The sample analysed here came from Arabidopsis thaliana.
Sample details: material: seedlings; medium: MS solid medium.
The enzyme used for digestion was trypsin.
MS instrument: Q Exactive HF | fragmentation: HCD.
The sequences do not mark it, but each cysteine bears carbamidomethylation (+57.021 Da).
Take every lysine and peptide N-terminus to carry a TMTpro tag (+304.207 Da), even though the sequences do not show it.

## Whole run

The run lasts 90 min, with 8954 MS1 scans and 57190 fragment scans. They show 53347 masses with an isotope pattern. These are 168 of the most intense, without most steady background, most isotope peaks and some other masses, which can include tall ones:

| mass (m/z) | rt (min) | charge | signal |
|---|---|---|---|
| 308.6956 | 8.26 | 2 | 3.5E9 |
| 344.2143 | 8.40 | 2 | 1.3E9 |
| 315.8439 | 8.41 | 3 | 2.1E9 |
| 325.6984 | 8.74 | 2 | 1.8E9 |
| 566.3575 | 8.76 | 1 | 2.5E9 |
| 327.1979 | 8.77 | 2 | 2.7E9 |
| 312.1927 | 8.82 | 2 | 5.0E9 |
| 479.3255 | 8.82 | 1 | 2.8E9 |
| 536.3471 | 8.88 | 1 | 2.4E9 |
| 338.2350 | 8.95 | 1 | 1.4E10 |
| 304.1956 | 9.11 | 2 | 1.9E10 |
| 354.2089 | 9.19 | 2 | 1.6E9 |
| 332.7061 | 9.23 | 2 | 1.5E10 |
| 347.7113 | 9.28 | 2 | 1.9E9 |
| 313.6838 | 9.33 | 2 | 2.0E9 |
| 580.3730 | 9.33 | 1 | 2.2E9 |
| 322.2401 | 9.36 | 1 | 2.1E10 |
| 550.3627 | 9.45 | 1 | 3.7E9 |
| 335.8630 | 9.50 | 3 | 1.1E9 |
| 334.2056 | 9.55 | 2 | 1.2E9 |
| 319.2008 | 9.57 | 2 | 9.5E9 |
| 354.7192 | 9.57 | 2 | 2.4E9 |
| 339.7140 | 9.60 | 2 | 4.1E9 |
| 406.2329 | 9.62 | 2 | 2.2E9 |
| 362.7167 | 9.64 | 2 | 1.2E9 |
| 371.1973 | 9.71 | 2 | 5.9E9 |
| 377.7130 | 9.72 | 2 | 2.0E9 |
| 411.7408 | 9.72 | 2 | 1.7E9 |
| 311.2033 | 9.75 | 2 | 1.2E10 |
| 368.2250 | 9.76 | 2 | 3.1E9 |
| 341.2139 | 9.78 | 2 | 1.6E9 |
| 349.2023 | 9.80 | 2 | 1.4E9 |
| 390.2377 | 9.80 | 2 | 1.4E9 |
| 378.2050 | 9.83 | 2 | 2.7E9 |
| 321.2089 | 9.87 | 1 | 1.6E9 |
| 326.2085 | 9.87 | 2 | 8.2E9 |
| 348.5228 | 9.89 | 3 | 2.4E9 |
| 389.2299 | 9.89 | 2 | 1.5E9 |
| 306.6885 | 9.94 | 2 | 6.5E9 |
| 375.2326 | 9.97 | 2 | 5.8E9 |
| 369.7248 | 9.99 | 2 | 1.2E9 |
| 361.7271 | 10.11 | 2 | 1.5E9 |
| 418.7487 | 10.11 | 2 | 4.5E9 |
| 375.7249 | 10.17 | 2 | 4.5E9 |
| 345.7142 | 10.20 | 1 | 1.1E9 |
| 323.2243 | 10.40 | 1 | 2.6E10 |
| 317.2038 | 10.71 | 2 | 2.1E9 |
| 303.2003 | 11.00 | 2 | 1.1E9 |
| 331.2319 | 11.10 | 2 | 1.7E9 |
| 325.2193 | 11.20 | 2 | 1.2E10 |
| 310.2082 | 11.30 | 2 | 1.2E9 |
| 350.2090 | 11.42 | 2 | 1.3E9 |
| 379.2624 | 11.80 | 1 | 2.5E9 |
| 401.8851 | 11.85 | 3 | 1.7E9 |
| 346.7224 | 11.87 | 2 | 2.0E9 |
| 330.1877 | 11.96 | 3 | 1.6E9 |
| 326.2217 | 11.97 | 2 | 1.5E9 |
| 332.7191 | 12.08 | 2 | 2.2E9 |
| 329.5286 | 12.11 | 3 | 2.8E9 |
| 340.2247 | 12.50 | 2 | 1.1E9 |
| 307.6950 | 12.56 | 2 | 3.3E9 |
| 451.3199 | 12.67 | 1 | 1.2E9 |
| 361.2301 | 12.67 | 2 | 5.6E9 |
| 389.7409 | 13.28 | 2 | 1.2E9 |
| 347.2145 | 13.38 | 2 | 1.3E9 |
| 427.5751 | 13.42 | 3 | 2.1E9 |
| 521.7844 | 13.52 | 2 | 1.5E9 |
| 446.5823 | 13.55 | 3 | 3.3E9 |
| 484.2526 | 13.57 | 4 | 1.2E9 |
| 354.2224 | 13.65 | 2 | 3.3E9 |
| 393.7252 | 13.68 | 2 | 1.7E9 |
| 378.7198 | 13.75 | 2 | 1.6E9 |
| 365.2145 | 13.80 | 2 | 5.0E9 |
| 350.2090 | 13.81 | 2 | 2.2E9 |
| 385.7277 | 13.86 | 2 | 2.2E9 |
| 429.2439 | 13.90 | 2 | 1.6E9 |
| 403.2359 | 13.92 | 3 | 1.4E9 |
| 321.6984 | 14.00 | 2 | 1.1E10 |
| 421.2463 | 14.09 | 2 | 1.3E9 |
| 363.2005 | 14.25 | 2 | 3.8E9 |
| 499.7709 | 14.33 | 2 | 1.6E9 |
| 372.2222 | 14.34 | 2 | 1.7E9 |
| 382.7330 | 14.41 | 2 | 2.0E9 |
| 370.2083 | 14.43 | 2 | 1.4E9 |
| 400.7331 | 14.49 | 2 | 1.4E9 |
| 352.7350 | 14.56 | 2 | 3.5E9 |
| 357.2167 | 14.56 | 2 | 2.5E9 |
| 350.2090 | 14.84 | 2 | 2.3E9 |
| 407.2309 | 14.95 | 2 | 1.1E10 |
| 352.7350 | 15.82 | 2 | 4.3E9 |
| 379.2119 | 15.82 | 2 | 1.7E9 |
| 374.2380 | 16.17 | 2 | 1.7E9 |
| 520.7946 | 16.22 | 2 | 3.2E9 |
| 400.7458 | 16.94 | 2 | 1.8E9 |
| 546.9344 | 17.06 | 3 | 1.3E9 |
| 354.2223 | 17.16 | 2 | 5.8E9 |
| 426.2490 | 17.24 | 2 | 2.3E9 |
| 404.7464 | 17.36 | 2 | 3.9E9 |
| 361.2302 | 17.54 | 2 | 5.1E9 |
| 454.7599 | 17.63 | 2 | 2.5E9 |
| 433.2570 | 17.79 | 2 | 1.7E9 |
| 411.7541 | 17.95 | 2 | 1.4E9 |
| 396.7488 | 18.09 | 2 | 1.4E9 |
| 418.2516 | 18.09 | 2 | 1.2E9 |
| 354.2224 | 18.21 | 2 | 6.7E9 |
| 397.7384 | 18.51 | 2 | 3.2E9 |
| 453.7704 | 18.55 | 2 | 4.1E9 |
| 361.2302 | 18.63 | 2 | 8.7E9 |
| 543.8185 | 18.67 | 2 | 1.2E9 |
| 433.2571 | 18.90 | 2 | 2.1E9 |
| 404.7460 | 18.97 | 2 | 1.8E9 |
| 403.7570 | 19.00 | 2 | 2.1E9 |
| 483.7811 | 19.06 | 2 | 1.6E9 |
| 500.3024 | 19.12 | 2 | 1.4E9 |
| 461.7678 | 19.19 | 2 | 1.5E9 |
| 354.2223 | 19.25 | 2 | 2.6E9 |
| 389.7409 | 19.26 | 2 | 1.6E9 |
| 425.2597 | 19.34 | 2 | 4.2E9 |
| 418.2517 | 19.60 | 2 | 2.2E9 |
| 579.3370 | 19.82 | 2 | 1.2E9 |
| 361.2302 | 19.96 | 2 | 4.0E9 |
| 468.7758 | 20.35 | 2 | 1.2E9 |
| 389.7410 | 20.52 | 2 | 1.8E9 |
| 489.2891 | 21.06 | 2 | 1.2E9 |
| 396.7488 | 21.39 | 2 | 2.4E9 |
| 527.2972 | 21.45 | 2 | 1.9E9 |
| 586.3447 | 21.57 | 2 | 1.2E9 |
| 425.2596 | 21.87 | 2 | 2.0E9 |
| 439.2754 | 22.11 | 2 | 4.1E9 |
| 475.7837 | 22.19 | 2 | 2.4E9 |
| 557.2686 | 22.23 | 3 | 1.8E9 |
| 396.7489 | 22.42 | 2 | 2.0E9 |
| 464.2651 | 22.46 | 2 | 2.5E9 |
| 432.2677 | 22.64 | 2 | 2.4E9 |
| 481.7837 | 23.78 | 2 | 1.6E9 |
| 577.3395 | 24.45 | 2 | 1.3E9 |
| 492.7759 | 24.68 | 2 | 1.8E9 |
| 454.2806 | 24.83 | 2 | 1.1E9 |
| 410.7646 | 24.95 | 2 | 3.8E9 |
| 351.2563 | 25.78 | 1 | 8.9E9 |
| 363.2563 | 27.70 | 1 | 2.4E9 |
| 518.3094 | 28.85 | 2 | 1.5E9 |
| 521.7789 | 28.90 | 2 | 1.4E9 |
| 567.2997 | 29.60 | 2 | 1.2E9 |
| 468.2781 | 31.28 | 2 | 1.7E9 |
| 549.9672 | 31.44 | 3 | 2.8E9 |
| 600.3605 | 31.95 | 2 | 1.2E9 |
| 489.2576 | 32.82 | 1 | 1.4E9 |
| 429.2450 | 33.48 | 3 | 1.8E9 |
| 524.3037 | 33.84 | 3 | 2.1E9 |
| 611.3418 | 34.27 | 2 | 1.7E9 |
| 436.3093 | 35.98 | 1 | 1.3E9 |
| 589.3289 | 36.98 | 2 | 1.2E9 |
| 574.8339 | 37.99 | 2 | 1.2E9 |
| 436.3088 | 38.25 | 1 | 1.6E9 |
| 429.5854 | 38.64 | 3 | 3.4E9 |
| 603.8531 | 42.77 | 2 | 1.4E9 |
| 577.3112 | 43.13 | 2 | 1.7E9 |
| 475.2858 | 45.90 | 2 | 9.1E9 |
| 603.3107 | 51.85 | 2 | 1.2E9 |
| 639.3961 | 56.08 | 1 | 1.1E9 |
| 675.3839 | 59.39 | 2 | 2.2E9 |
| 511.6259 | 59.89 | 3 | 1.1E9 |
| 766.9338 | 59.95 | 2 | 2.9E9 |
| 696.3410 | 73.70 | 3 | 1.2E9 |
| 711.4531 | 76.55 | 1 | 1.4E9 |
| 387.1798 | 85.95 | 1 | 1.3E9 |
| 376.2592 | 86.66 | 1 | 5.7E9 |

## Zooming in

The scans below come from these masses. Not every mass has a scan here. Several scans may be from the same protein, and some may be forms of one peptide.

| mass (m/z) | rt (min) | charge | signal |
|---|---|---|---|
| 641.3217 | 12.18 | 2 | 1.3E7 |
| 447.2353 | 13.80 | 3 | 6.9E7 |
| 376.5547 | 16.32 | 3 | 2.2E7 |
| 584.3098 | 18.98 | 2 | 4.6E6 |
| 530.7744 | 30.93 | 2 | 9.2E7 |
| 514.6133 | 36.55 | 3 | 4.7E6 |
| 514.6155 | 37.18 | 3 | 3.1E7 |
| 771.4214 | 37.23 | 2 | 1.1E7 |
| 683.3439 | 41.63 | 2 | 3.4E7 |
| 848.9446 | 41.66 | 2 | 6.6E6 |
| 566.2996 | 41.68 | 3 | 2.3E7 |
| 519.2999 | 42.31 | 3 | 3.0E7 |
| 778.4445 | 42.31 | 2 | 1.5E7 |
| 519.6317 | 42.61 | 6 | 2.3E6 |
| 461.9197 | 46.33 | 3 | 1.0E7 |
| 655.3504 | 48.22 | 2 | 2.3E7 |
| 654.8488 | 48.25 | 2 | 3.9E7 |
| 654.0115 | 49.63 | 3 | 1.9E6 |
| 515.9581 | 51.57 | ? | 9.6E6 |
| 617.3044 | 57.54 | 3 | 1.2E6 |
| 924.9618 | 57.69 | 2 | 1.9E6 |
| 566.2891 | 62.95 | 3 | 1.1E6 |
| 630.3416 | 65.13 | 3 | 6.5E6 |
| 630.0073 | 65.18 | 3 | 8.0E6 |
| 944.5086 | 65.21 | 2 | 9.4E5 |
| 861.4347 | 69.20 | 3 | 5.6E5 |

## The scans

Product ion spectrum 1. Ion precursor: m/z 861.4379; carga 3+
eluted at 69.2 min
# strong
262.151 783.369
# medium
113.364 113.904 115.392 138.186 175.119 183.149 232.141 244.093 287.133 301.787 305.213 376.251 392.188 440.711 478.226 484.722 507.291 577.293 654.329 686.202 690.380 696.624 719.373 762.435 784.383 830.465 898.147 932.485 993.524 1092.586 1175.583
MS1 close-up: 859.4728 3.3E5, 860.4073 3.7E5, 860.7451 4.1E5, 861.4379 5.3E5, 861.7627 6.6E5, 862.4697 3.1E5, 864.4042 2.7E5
Peptide matches:
  AMM[+15.9949]EPLVDTVDQNQIVTDSR | very likely, 85%
Ion assignments: y(1) 175.119; int DQ 244.093; y(2) 262.151; intact tag 305.213; b(1) 376.251; y(4) 478.226; b(2) 507.291; y(5) 577.293; b(3) 654.329; y(6) 690.380; b(4)-64 719.373; b(4) 783.369; y(8) 932.485; b(6) 993.524; b(7) 1092.586; y(10) 1175.583

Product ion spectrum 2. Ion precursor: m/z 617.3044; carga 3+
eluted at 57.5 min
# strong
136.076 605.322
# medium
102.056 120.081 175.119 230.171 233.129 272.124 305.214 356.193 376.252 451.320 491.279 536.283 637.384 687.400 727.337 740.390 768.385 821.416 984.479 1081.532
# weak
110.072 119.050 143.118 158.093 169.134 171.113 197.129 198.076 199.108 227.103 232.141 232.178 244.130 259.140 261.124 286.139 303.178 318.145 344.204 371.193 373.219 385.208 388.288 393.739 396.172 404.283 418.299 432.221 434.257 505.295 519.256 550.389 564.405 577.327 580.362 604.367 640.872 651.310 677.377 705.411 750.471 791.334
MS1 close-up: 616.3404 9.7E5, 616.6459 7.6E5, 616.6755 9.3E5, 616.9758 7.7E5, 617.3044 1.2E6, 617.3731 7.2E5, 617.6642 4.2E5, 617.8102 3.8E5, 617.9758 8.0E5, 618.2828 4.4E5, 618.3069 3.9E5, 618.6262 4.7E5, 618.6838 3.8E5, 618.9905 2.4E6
Peptide matches:
  ADNYPYGIDYPTR picked at isotope +1 | very likely, 90%
Ion assignments: immonium Y 136.076; int GI-28 143.118; y(1)-17 158.093; int GI 171.113; y(1) 175.119; int PT 199.108; int YP-28 233.129; y(2)-17 259.140; int YP 261.124; int GID 286.139; intact tag 305.214; int PYG 318.145; y(3)-17 356.193; y(3) 373.219; b(1) 376.252; b(2) 491.279; y(4)-17 519.256; y(4) 536.283; a(3) 577.327; b(3) 605.322; y(5) 651.310; a(4) 740.390; b(4) 768.385; y(7) 821.416; y(8) 984.479; y(9) 1081.532

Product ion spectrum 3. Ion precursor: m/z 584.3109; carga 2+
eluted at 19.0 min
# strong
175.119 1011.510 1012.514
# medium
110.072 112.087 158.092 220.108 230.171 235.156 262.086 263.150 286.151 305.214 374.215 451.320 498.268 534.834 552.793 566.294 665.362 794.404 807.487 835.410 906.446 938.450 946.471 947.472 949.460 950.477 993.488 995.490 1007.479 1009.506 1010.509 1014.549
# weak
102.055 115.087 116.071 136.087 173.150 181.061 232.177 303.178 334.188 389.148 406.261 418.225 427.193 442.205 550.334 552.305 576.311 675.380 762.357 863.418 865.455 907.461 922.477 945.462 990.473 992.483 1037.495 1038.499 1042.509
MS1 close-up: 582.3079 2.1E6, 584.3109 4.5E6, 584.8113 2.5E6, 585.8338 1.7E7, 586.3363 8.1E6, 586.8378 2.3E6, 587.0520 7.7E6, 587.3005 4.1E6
Peptide matches:
  TCVEAGAR | near certain, 99%
Ion assignments: immonium E 102.055; immonium R-17 112.087; y(1)-17 158.092; y(1) 175.119; y(3)-17 286.151; y(3) 303.178; intact tag 305.214; y(4) 374.215; int CVE 389.148; b(1) 406.261; b(2) 566.294; b(3) 665.362; y(7) 762.357; b(4) 794.404

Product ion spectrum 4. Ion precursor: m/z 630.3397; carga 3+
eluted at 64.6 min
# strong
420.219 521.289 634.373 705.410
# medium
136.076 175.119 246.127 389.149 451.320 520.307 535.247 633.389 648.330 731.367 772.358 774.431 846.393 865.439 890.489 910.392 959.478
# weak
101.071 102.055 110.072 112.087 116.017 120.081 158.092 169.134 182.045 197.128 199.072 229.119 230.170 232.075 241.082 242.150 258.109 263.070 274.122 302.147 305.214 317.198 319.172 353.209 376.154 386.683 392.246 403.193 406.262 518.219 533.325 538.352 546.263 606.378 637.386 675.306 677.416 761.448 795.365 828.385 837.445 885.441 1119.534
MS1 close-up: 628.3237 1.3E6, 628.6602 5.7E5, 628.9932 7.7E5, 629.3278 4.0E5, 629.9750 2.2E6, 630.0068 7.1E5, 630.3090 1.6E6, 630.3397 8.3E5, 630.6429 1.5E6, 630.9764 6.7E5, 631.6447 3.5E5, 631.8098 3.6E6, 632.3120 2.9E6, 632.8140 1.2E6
Peptide matches:
  SQLQELIPEQQDR picked at isotope +1 | near certain, 99%
Ion assignments: immonium Q 101.071; immonium E 102.055; immonium R-17 112.087; y(1)-17 158.092; y(1) 175.119; intact tag 305.214; y(6)^2 386.683; b(1) 392.246; b(2) 520.307; y(4) 546.263; b(3) 633.389; y(5) 675.306; b(4) 761.448; y(6) 772.358; y(7) 885.441; b(5) 890.489

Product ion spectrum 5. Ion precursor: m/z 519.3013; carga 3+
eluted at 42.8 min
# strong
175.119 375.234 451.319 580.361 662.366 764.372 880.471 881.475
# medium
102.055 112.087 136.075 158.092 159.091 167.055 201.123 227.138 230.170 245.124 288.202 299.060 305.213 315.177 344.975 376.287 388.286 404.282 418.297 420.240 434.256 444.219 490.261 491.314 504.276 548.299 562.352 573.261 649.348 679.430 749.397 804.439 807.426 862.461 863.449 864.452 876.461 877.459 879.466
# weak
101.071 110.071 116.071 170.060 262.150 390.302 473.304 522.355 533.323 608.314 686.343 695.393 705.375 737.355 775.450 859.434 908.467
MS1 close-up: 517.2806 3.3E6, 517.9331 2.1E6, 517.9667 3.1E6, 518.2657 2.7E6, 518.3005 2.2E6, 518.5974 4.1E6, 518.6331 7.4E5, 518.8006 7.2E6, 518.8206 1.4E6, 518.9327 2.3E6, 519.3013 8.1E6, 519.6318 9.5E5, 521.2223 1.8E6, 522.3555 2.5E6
Peptide matches:
  ETNDIVEK | very likely, 85%
Ion assignments: immonium E 102.055; intact tag 305.213; b(1) 434.256; y(1) 451.319; y(2)-18 562.352; y(2) 580.361; b(3) 649.348; y(3) 679.430; b(4) 764.372; b(5) 877.459

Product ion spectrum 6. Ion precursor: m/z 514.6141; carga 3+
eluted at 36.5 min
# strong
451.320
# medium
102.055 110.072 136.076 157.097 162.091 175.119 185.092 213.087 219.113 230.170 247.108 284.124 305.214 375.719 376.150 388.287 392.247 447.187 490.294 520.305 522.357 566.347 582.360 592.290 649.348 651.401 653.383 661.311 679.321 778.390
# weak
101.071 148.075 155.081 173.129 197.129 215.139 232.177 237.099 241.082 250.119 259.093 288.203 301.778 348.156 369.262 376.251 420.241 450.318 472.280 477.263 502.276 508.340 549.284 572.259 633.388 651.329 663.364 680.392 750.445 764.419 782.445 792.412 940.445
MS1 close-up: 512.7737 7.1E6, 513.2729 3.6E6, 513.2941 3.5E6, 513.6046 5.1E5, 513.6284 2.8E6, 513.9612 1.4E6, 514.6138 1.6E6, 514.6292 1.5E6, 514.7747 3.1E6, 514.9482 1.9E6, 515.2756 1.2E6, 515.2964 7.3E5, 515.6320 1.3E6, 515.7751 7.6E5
Peptide matches:
  N[+0.9840]GDSIPSDK | near certain, 99%
Ion assignments: intact tag 305.214; y(4)^2 375.719; a(1) 392.247; b(1) 420.241; y(1) 451.320; b(2) 477.263; y(2) 566.347; b(3) 592.290; a(4) 651.329; y(3) 653.383; b(4)-18 661.311; b(4) 679.321; b(5) 792.412

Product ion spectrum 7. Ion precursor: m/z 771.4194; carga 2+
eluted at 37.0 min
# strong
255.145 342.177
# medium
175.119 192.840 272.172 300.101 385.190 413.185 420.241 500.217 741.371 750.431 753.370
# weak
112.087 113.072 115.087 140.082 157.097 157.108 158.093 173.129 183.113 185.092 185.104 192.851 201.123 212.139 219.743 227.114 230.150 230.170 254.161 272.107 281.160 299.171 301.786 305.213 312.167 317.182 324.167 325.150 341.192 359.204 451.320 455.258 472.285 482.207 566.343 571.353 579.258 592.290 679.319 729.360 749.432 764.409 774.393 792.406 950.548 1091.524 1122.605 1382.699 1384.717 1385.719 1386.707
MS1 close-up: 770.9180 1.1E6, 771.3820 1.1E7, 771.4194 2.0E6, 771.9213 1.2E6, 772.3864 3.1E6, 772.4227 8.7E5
The same neutral mass as scan 6, in a different charge state. The peaks in common include that scan's b(1), b(3), b(4), b(5), y(1) and y(2).
Peptide matches:
  N[+0.9840]GDSIPSDK | likely, 75%
Ion assignments: intact tag 305.213; b(1) 420.241; y(1) 451.320; y(2) 566.343; b(3) 592.290; b(4) 679.319; y(4) 750.431; a(5) 764.409; b(5)-18 774.393; b(5) 792.406; y(6) 950.548; b(8) 1091.524; y(8) 1122.605

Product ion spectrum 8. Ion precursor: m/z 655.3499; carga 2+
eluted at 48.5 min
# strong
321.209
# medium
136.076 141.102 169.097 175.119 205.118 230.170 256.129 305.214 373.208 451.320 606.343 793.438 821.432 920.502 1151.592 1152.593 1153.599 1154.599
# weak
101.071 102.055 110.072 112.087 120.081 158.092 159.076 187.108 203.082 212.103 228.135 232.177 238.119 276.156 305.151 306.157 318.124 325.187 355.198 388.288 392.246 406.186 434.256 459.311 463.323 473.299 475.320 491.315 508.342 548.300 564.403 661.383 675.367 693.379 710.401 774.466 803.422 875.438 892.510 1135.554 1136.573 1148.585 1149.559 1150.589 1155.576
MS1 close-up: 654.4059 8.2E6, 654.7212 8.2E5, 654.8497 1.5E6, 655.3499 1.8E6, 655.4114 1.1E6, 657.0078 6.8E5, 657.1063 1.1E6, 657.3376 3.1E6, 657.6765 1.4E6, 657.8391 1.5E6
Peptide matches:
  ENILEACR picked at isotope +1 | likely, 70%
Ion assignments: immonium E 102.055; immonium R-17 112.087; y(1)-17 158.092; y(1) 175.119; intact tag 305.214; y(2)-17 318.124; y(3) 406.186; b(1) 434.256; b(2) 548.300; b(3) 661.383; b(4) 774.466; y(7) 875.438

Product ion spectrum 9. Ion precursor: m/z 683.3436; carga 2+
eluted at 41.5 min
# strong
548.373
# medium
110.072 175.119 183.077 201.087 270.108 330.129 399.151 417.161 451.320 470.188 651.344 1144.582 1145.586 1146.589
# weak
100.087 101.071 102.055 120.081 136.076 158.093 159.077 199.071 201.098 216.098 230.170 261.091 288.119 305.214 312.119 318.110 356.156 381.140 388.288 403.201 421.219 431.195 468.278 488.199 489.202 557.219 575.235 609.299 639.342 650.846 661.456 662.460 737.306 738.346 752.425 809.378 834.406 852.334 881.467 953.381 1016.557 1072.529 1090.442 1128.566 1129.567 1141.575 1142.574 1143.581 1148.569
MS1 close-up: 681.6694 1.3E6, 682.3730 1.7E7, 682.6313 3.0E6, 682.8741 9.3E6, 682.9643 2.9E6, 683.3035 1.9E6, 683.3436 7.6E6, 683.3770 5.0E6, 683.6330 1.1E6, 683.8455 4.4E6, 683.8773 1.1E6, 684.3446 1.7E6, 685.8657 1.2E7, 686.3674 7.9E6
Peptide matches:
  YGNIEYM[+15.9949]R | very likely, 90%
Ion assignments: immonium E 102.055; immonium Y 136.076; y(1)-17 158.093; y(1) 175.119; intact tag 305.214; y(3)-64 421.219; b(1) 468.278; b(3) 639.342; precursor-64^2 651.344; b(4) 752.425; y(7)-64 834.406; b(5) 881.467
Looks chimeric with: SGCEAFHTDELCCR, charge 3, m/z 682.63; its peaks: b(3) 609.299; y(5) 737.306; b(4) 738.346; b(5) 809.378; y(6) 852.334; y(7) 953.381; y(8) 1090.442

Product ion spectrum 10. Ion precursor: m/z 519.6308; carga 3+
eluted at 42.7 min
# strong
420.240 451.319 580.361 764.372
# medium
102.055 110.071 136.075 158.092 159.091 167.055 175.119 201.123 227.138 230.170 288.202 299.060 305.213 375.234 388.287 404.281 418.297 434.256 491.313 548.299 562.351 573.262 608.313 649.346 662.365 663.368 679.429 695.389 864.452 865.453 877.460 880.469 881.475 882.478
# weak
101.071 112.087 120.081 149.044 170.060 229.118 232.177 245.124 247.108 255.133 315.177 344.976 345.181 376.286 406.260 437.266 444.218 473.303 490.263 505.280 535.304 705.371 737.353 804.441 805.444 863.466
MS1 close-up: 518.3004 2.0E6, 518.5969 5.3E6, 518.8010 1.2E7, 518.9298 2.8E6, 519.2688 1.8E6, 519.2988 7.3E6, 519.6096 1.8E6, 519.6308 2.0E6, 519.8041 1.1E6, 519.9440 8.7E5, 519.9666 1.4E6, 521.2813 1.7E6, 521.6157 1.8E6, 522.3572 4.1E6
Peptide matches:
  ETNDIVEK picked at isotope +1 | near certain, 99%
Ion assignments: immonium E 102.055; intact tag 305.213; a(1) 406.260; b(1) 434.256; y(1) 451.319; b(2) 535.304; y(2)-18 562.351; y(2) 580.361; b(3) 649.346; y(3) 679.429; b(4) 764.372; b(5) 877.460

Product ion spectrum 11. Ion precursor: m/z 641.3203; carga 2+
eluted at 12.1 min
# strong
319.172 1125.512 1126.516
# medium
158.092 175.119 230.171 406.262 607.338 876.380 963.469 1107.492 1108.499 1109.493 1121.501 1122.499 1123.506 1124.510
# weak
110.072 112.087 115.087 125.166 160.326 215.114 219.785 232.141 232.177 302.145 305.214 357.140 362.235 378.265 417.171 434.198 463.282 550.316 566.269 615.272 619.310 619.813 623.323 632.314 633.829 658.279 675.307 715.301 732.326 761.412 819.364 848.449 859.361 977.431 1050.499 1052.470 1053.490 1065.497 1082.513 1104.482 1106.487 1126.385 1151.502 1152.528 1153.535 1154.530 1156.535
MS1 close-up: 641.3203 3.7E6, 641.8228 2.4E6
Peptide matches:
  TGSGPGSDSGR | near certain, 99%
Ion assignments: immonium R-17 112.087; y(1)-17 158.092; y(1) 175.119; y(2)-17 215.114; y(2) 232.141; y(3)-17 302.145; intact tag 305.214; y(3) 319.172; int PGSD 357.140; a(1) 378.265; b(1) 406.262; y(4)-17 417.171; y(4) 434.198; b(2) 463.282; b(3) 550.316; b(4) 607.338; precursor-18^2 632.314; y(7)-17 658.279; y(7) 675.307; y(8)-17 715.301; y(8) 732.326; b(6) 761.412; y(9) 819.364; b(7) 848.449; y(10)-17 859.361; y(10) 876.380; b(8) 963.469; b(9) 1050.499

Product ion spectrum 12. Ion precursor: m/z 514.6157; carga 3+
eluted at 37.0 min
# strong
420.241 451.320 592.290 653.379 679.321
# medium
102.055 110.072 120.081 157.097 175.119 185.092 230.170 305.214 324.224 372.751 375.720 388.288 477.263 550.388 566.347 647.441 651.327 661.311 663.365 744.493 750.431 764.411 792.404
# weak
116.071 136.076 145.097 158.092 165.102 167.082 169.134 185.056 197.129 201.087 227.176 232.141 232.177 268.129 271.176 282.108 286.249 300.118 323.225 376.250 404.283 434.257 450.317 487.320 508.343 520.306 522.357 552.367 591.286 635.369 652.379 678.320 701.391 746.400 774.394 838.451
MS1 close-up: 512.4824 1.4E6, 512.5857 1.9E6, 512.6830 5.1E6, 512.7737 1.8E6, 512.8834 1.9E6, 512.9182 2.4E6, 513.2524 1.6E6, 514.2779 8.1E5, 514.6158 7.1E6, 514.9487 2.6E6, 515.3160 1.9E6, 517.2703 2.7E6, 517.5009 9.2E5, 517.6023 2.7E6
The same precursor as scan 6. Recurring here: that scan's b(2), b(3), b(4), b(5), y(1), y(2), y(3) and y(4)^2.
Peptide matches:
  N[+0.9840]GDSIPSDK | near certain, 99%
Ion assignments: int PS-28 157.097; int PS-18 167.082; int PS 185.092; int PSD-18 282.108; int PSD 300.118; intact tag 305.214; y(4)^2 375.720; b(1) 420.241; y(1) 451.320; b(2) 477.263; y(2) 566.347; b(3) 592.290; y(3)-18 635.369; a(4) 651.327; y(3) 653.379; b(4)-18 661.311; b(4) 679.321; y(4) 750.431; a(5) 764.411; b(5)-18 774.394; b(5) 792.404

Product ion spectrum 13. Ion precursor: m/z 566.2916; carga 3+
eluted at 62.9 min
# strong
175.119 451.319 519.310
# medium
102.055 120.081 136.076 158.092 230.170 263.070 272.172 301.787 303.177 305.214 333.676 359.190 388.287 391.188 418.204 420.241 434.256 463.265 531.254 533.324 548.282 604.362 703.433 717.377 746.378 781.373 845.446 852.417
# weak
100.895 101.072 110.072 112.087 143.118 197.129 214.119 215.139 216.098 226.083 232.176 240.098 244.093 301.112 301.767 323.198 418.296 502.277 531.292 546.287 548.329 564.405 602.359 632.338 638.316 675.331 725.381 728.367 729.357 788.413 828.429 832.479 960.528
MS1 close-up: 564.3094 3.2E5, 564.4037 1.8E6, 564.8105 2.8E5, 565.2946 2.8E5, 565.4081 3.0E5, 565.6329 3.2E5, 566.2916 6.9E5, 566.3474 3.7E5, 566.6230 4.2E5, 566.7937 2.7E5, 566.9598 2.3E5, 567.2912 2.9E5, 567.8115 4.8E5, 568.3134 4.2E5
Peptide matches:
  DVM[+15.9949]DAVNTLDGAR | very likely, 90%
Ion assignments: immonium R-17 112.087; y(1)-17 158.092; y(1) 175.119; int DGA 244.093; y(3) 303.177; intact tag 305.214; y(4) 418.204; b(1) 420.241; b(2) 519.310; y(5) 531.292; y(6) 632.338; b(4)-64 717.377; y(7)-18 728.367; y(7)-17 729.357; y(7) 746.378; b(4) 781.373; b(5)-64 788.413; y(8)-17 828.429; y(8) 845.446; b(5) 852.417

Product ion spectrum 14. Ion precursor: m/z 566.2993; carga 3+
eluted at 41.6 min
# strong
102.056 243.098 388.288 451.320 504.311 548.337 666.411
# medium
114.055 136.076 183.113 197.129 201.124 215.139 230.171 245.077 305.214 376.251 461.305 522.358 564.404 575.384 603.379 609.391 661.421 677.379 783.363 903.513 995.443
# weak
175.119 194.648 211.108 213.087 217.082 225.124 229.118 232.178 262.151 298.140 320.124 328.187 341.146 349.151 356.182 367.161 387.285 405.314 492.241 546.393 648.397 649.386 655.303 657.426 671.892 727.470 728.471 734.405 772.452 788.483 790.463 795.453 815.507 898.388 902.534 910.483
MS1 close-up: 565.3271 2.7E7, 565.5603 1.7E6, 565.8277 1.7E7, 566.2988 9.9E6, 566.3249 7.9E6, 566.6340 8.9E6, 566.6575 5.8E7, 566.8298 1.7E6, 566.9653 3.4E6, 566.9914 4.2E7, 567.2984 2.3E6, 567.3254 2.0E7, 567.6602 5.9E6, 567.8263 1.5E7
Peptide matches:
  AQVVPDQYTESR | near certain, 99%
Ion assignments: immonium E 102.056; immonium Y 136.076; y(1) 175.119; y(2) 262.151; intact tag 305.214; b(1) 376.251; y(4) 492.241; b(2) 504.311; a(3) 575.384; b(3) 603.379; y(5) 655.303; y(6) 783.363; y(7) 898.388; y(8) 995.443

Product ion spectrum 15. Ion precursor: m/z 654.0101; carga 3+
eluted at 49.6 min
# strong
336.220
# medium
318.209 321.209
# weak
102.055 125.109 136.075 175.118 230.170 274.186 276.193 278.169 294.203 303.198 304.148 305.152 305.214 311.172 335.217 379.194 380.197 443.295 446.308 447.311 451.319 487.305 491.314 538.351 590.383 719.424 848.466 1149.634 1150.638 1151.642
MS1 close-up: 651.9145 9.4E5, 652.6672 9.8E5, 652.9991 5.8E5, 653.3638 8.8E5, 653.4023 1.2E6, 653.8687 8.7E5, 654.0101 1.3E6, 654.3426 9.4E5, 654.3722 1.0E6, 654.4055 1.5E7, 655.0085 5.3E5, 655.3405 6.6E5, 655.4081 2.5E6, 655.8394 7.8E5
Peptide matches:
  SVVEECGEDISK | very likely, 90%
Ion assignments: immonium E 102.055; intact tag 305.214; y(1) 451.319; b(2) 491.314; y(2) 538.351; b(3) 590.383; b(4) 719.424; b(5) 848.466

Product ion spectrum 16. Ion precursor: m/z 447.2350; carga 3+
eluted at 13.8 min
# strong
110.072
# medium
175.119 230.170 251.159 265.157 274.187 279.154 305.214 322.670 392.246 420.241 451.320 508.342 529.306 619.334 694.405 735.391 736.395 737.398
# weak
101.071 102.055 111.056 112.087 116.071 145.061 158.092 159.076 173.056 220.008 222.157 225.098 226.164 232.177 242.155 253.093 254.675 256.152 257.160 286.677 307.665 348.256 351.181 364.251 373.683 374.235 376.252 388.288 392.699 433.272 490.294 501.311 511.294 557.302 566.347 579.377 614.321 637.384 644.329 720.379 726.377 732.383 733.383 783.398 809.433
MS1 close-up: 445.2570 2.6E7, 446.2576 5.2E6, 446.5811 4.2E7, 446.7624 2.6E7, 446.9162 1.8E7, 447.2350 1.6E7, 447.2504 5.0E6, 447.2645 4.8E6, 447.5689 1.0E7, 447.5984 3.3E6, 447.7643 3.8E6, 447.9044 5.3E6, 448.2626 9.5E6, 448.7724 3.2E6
Peptide matches: no confident match

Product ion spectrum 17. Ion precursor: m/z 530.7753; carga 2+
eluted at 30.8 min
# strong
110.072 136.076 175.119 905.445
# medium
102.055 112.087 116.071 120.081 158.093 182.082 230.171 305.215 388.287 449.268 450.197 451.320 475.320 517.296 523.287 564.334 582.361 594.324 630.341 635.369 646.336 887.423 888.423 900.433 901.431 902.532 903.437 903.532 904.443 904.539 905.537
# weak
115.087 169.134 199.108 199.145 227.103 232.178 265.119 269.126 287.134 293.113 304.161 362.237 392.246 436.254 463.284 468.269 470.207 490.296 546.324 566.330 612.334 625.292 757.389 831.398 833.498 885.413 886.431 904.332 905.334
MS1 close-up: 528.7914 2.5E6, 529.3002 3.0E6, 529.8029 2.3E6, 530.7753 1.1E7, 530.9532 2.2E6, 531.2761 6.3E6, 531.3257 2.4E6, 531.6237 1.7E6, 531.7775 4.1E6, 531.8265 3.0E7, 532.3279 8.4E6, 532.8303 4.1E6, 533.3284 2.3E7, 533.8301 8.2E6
Peptide matches: unknown

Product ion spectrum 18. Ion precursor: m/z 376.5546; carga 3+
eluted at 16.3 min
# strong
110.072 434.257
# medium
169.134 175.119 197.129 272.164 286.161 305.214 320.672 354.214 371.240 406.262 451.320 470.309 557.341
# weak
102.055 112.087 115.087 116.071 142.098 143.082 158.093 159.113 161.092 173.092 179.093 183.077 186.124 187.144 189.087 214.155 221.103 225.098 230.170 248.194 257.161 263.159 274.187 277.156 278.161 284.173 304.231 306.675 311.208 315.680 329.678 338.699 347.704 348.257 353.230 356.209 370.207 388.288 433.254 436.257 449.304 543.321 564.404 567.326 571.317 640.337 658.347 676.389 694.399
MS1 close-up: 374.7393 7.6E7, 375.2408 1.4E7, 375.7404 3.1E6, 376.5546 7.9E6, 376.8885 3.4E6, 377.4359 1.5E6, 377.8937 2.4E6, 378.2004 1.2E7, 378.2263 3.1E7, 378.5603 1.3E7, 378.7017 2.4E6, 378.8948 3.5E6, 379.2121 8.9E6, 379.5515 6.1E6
Peptide matches:
  EHSVPVR | near certain, 99%
Ion assignments: immonium E 102.055; immonium H 110.072; immonium R-17 112.087; y(1)-17 158.093; int VP-28 169.134; y(1) 175.119; y(3)^2 186.124; int VP 197.129; int HS 225.098; y(2)-17 257.161; y(2) 274.187; b(2)-18^2 277.156; b(2)^2 286.161; intact tag 305.214; b(3)-18^2 320.672; b(3)^2 329.678; y(6)-18^2 338.699; y(6)^2 347.704; y(3)-18 353.230; y(3)-17 354.214; b(4)-18^2 370.207; y(3) 371.240; a(1) 406.262; b(1) 434.257; y(4) 470.309; a(2) 543.321; y(5) 557.341; b(2) 571.317; b(3)-18 640.337; b(3) 658.347; y(6)-18 676.389; y(6) 694.399

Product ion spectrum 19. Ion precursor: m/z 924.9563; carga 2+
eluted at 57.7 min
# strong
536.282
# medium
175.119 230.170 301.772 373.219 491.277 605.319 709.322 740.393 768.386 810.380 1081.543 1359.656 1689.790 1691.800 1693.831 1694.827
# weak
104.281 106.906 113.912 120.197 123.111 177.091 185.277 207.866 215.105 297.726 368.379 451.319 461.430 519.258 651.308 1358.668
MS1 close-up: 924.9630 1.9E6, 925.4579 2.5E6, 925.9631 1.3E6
Peptide matches:
  ADNYPYGIDYPTR | near certain, 99%
Ion assignments: y(1) 175.119; y(3) 373.219; b(2) 491.277; y(4)-17 519.258; y(4) 536.282; b(3) 605.319; y(5) 651.308; int PYGIDY 709.322; a(4) 740.393; b(4) 768.386

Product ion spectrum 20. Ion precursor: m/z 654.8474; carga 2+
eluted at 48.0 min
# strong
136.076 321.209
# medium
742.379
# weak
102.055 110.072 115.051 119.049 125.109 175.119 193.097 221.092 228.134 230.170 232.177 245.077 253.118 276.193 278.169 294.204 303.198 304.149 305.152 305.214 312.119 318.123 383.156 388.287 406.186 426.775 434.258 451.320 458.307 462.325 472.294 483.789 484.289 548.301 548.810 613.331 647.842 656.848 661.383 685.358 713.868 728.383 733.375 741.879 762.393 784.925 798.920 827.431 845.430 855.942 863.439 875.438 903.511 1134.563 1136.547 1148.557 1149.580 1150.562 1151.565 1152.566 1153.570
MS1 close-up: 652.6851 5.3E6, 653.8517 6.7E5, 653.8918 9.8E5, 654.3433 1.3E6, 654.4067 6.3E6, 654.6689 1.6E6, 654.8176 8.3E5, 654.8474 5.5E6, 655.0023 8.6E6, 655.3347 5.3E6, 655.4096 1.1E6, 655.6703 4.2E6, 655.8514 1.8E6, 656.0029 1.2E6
Peptide matches:
  ENILEACR | very likely, 90%
Ion assignments: immonium E 102.055; y(1) 175.119; intact tag 305.214; y(2)-17 318.123; y(3) 406.186; b(1) 434.258; b(2) 548.301; b(3) 661.383; y(7) 875.438; b(5) 903.511

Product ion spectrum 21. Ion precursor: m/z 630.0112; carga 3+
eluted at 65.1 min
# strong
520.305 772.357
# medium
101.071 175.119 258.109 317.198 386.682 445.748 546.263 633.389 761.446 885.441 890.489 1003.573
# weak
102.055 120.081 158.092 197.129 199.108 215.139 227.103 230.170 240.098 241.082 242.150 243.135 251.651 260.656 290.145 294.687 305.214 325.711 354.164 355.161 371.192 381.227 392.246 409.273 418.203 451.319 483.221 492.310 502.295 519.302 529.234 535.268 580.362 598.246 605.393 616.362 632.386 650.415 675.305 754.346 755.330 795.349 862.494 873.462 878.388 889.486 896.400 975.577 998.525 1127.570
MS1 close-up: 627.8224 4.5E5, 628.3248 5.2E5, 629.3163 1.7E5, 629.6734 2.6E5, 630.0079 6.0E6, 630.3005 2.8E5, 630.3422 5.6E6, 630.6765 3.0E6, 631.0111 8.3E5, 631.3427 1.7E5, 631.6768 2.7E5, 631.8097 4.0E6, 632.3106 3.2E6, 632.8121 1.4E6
Peptide matches:
  SQLQELIPEQQDR | near certain, 99%
Ion assignments: immonium Q 101.071; immonium E 102.055; y(1)-17 158.092; y(1) 175.119; int PE-28 199.108; int EL-28 215.139; int PE 227.103; int QE-18 240.098; int QL 242.150; int EL 243.135; int QE 258.109; y(2) 290.145; intact tag 305.214; int PEQ 355.161; int LQE 371.192; y(6)^2 386.682; b(1) 392.246; y(3) 418.203; int PEQQ 483.221; a(2) 492.310; b(2)-18 502.295; b(2) 520.305; y(4)-17 529.234; y(4) 546.263; int PEQQD 598.246; a(3) 605.393; b(3)-17 616.362; b(3) 633.389; y(5) 675.305; y(6)-18 754.346; y(6)-17 755.330; b(4) 761.446; y(6) 772.357; a(5) 862.494; b(5)-17 873.462; y(7) 885.441; b(5) 890.489; a(6) 975.577; y(8) 998.525; b(6) 1003.573; y(9) 1127.570

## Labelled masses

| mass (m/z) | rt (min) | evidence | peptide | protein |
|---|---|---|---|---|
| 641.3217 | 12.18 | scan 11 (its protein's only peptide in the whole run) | TGSGPGSDSGR | At4g12130 (rests on one peptide) |
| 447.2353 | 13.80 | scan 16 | unknown | - |
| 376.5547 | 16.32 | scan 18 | EHSVPVR | HMGCL |
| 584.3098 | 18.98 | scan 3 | TCVEAGAR | hypothetical protein (A0A7G2E5H3) |
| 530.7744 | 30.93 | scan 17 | unknown | - |
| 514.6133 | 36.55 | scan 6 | N[+0.9840]GDSIPSDK | CSY4 |
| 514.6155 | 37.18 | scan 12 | N[+0.9840]GDSIPSDK | CSY4 |
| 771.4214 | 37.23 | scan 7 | N[+0.9840]GDSIPSDK (uncertain) | CSY4, if the peptide is right |
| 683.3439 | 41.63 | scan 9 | YGNIEYM[+15.9949]R | DAP |
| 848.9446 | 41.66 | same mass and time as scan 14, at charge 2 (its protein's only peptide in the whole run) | AQVVPDQYTESR | FPGS1 (rests on one peptide) |
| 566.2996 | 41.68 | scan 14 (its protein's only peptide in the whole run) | AQVVPDQYTESR | FPGS1 (rests on one peptide) |
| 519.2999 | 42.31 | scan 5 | ETNDIVEK | hypothetical protein (A0A7G2E5H3) |
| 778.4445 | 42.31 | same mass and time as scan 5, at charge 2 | ETNDIVEK | hypothetical protein (A0A7G2E5H3) |
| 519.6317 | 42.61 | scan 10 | ETNDIVEK picked at isotope +1 | hypothetical protein (A0A7G2E5H3) |
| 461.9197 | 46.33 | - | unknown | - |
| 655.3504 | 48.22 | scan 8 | ENILEACR picked at isotope +1 (uncertain) | DAP, if the peptide is right |
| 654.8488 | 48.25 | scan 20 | ENILEACR | DAP |
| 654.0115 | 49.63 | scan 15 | SVVEECGEDISK | CSY4 |
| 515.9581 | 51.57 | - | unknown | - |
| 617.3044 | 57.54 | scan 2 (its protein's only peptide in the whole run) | ADNYPYGIDYPTR picked at isotope +1 | LTL1 (rests on one peptide) |
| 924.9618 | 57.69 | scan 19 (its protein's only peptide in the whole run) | ADNYPYGIDYPTR | LTL1 (rests on one peptide) |
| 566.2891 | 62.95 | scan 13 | DVM[+15.9949]DAVNTLDGAR | HMGCL |
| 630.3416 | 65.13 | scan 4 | SQLQELIPEQQDR picked at isotope +1 | CSY4 |
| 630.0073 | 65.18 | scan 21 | SQLQELIPEQQDR | CSY4 |
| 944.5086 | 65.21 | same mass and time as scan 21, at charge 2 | SQLQELIPEQQDR | CSY4 |
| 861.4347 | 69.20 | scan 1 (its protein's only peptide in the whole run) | AMM[+15.9949]EPLVDTVDQNQIVTDSR | PRMT11 (rests on one peptide) |

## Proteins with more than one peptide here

- Scans 3, 5 and 10: 2 peptides of hypothetical protein (AT9943_LOCUS5793, A0A7G2E5H3). These scans cover residues 867-874 and 1045-1052 of its 1228 residues.
- Scans 4, 6, 12, 15 and 21: 3 peptides of Citrate synthase 4, mitochondrial (CSY4, P20115). These scans cover residues 43-55, 231-239 and 321-332 of its 474 residues. Scan 7 may belong here too.
- Scans 9 and 20: 2 peptides of LL-diaminopimelate aminotransferase, chloroplastic (DAP, Q93ZN9). These scans cover residues 210-217 and 447-454 of its 461 residues. Scan 8 may belong here too.
- Scans 13 and 18: 2 peptides of Hydroxymethylglutaryl-CoA lyase, mitochondrial (HMGCL, O81027). These scans cover residues 225-237 and 294-300 of its 468 residues.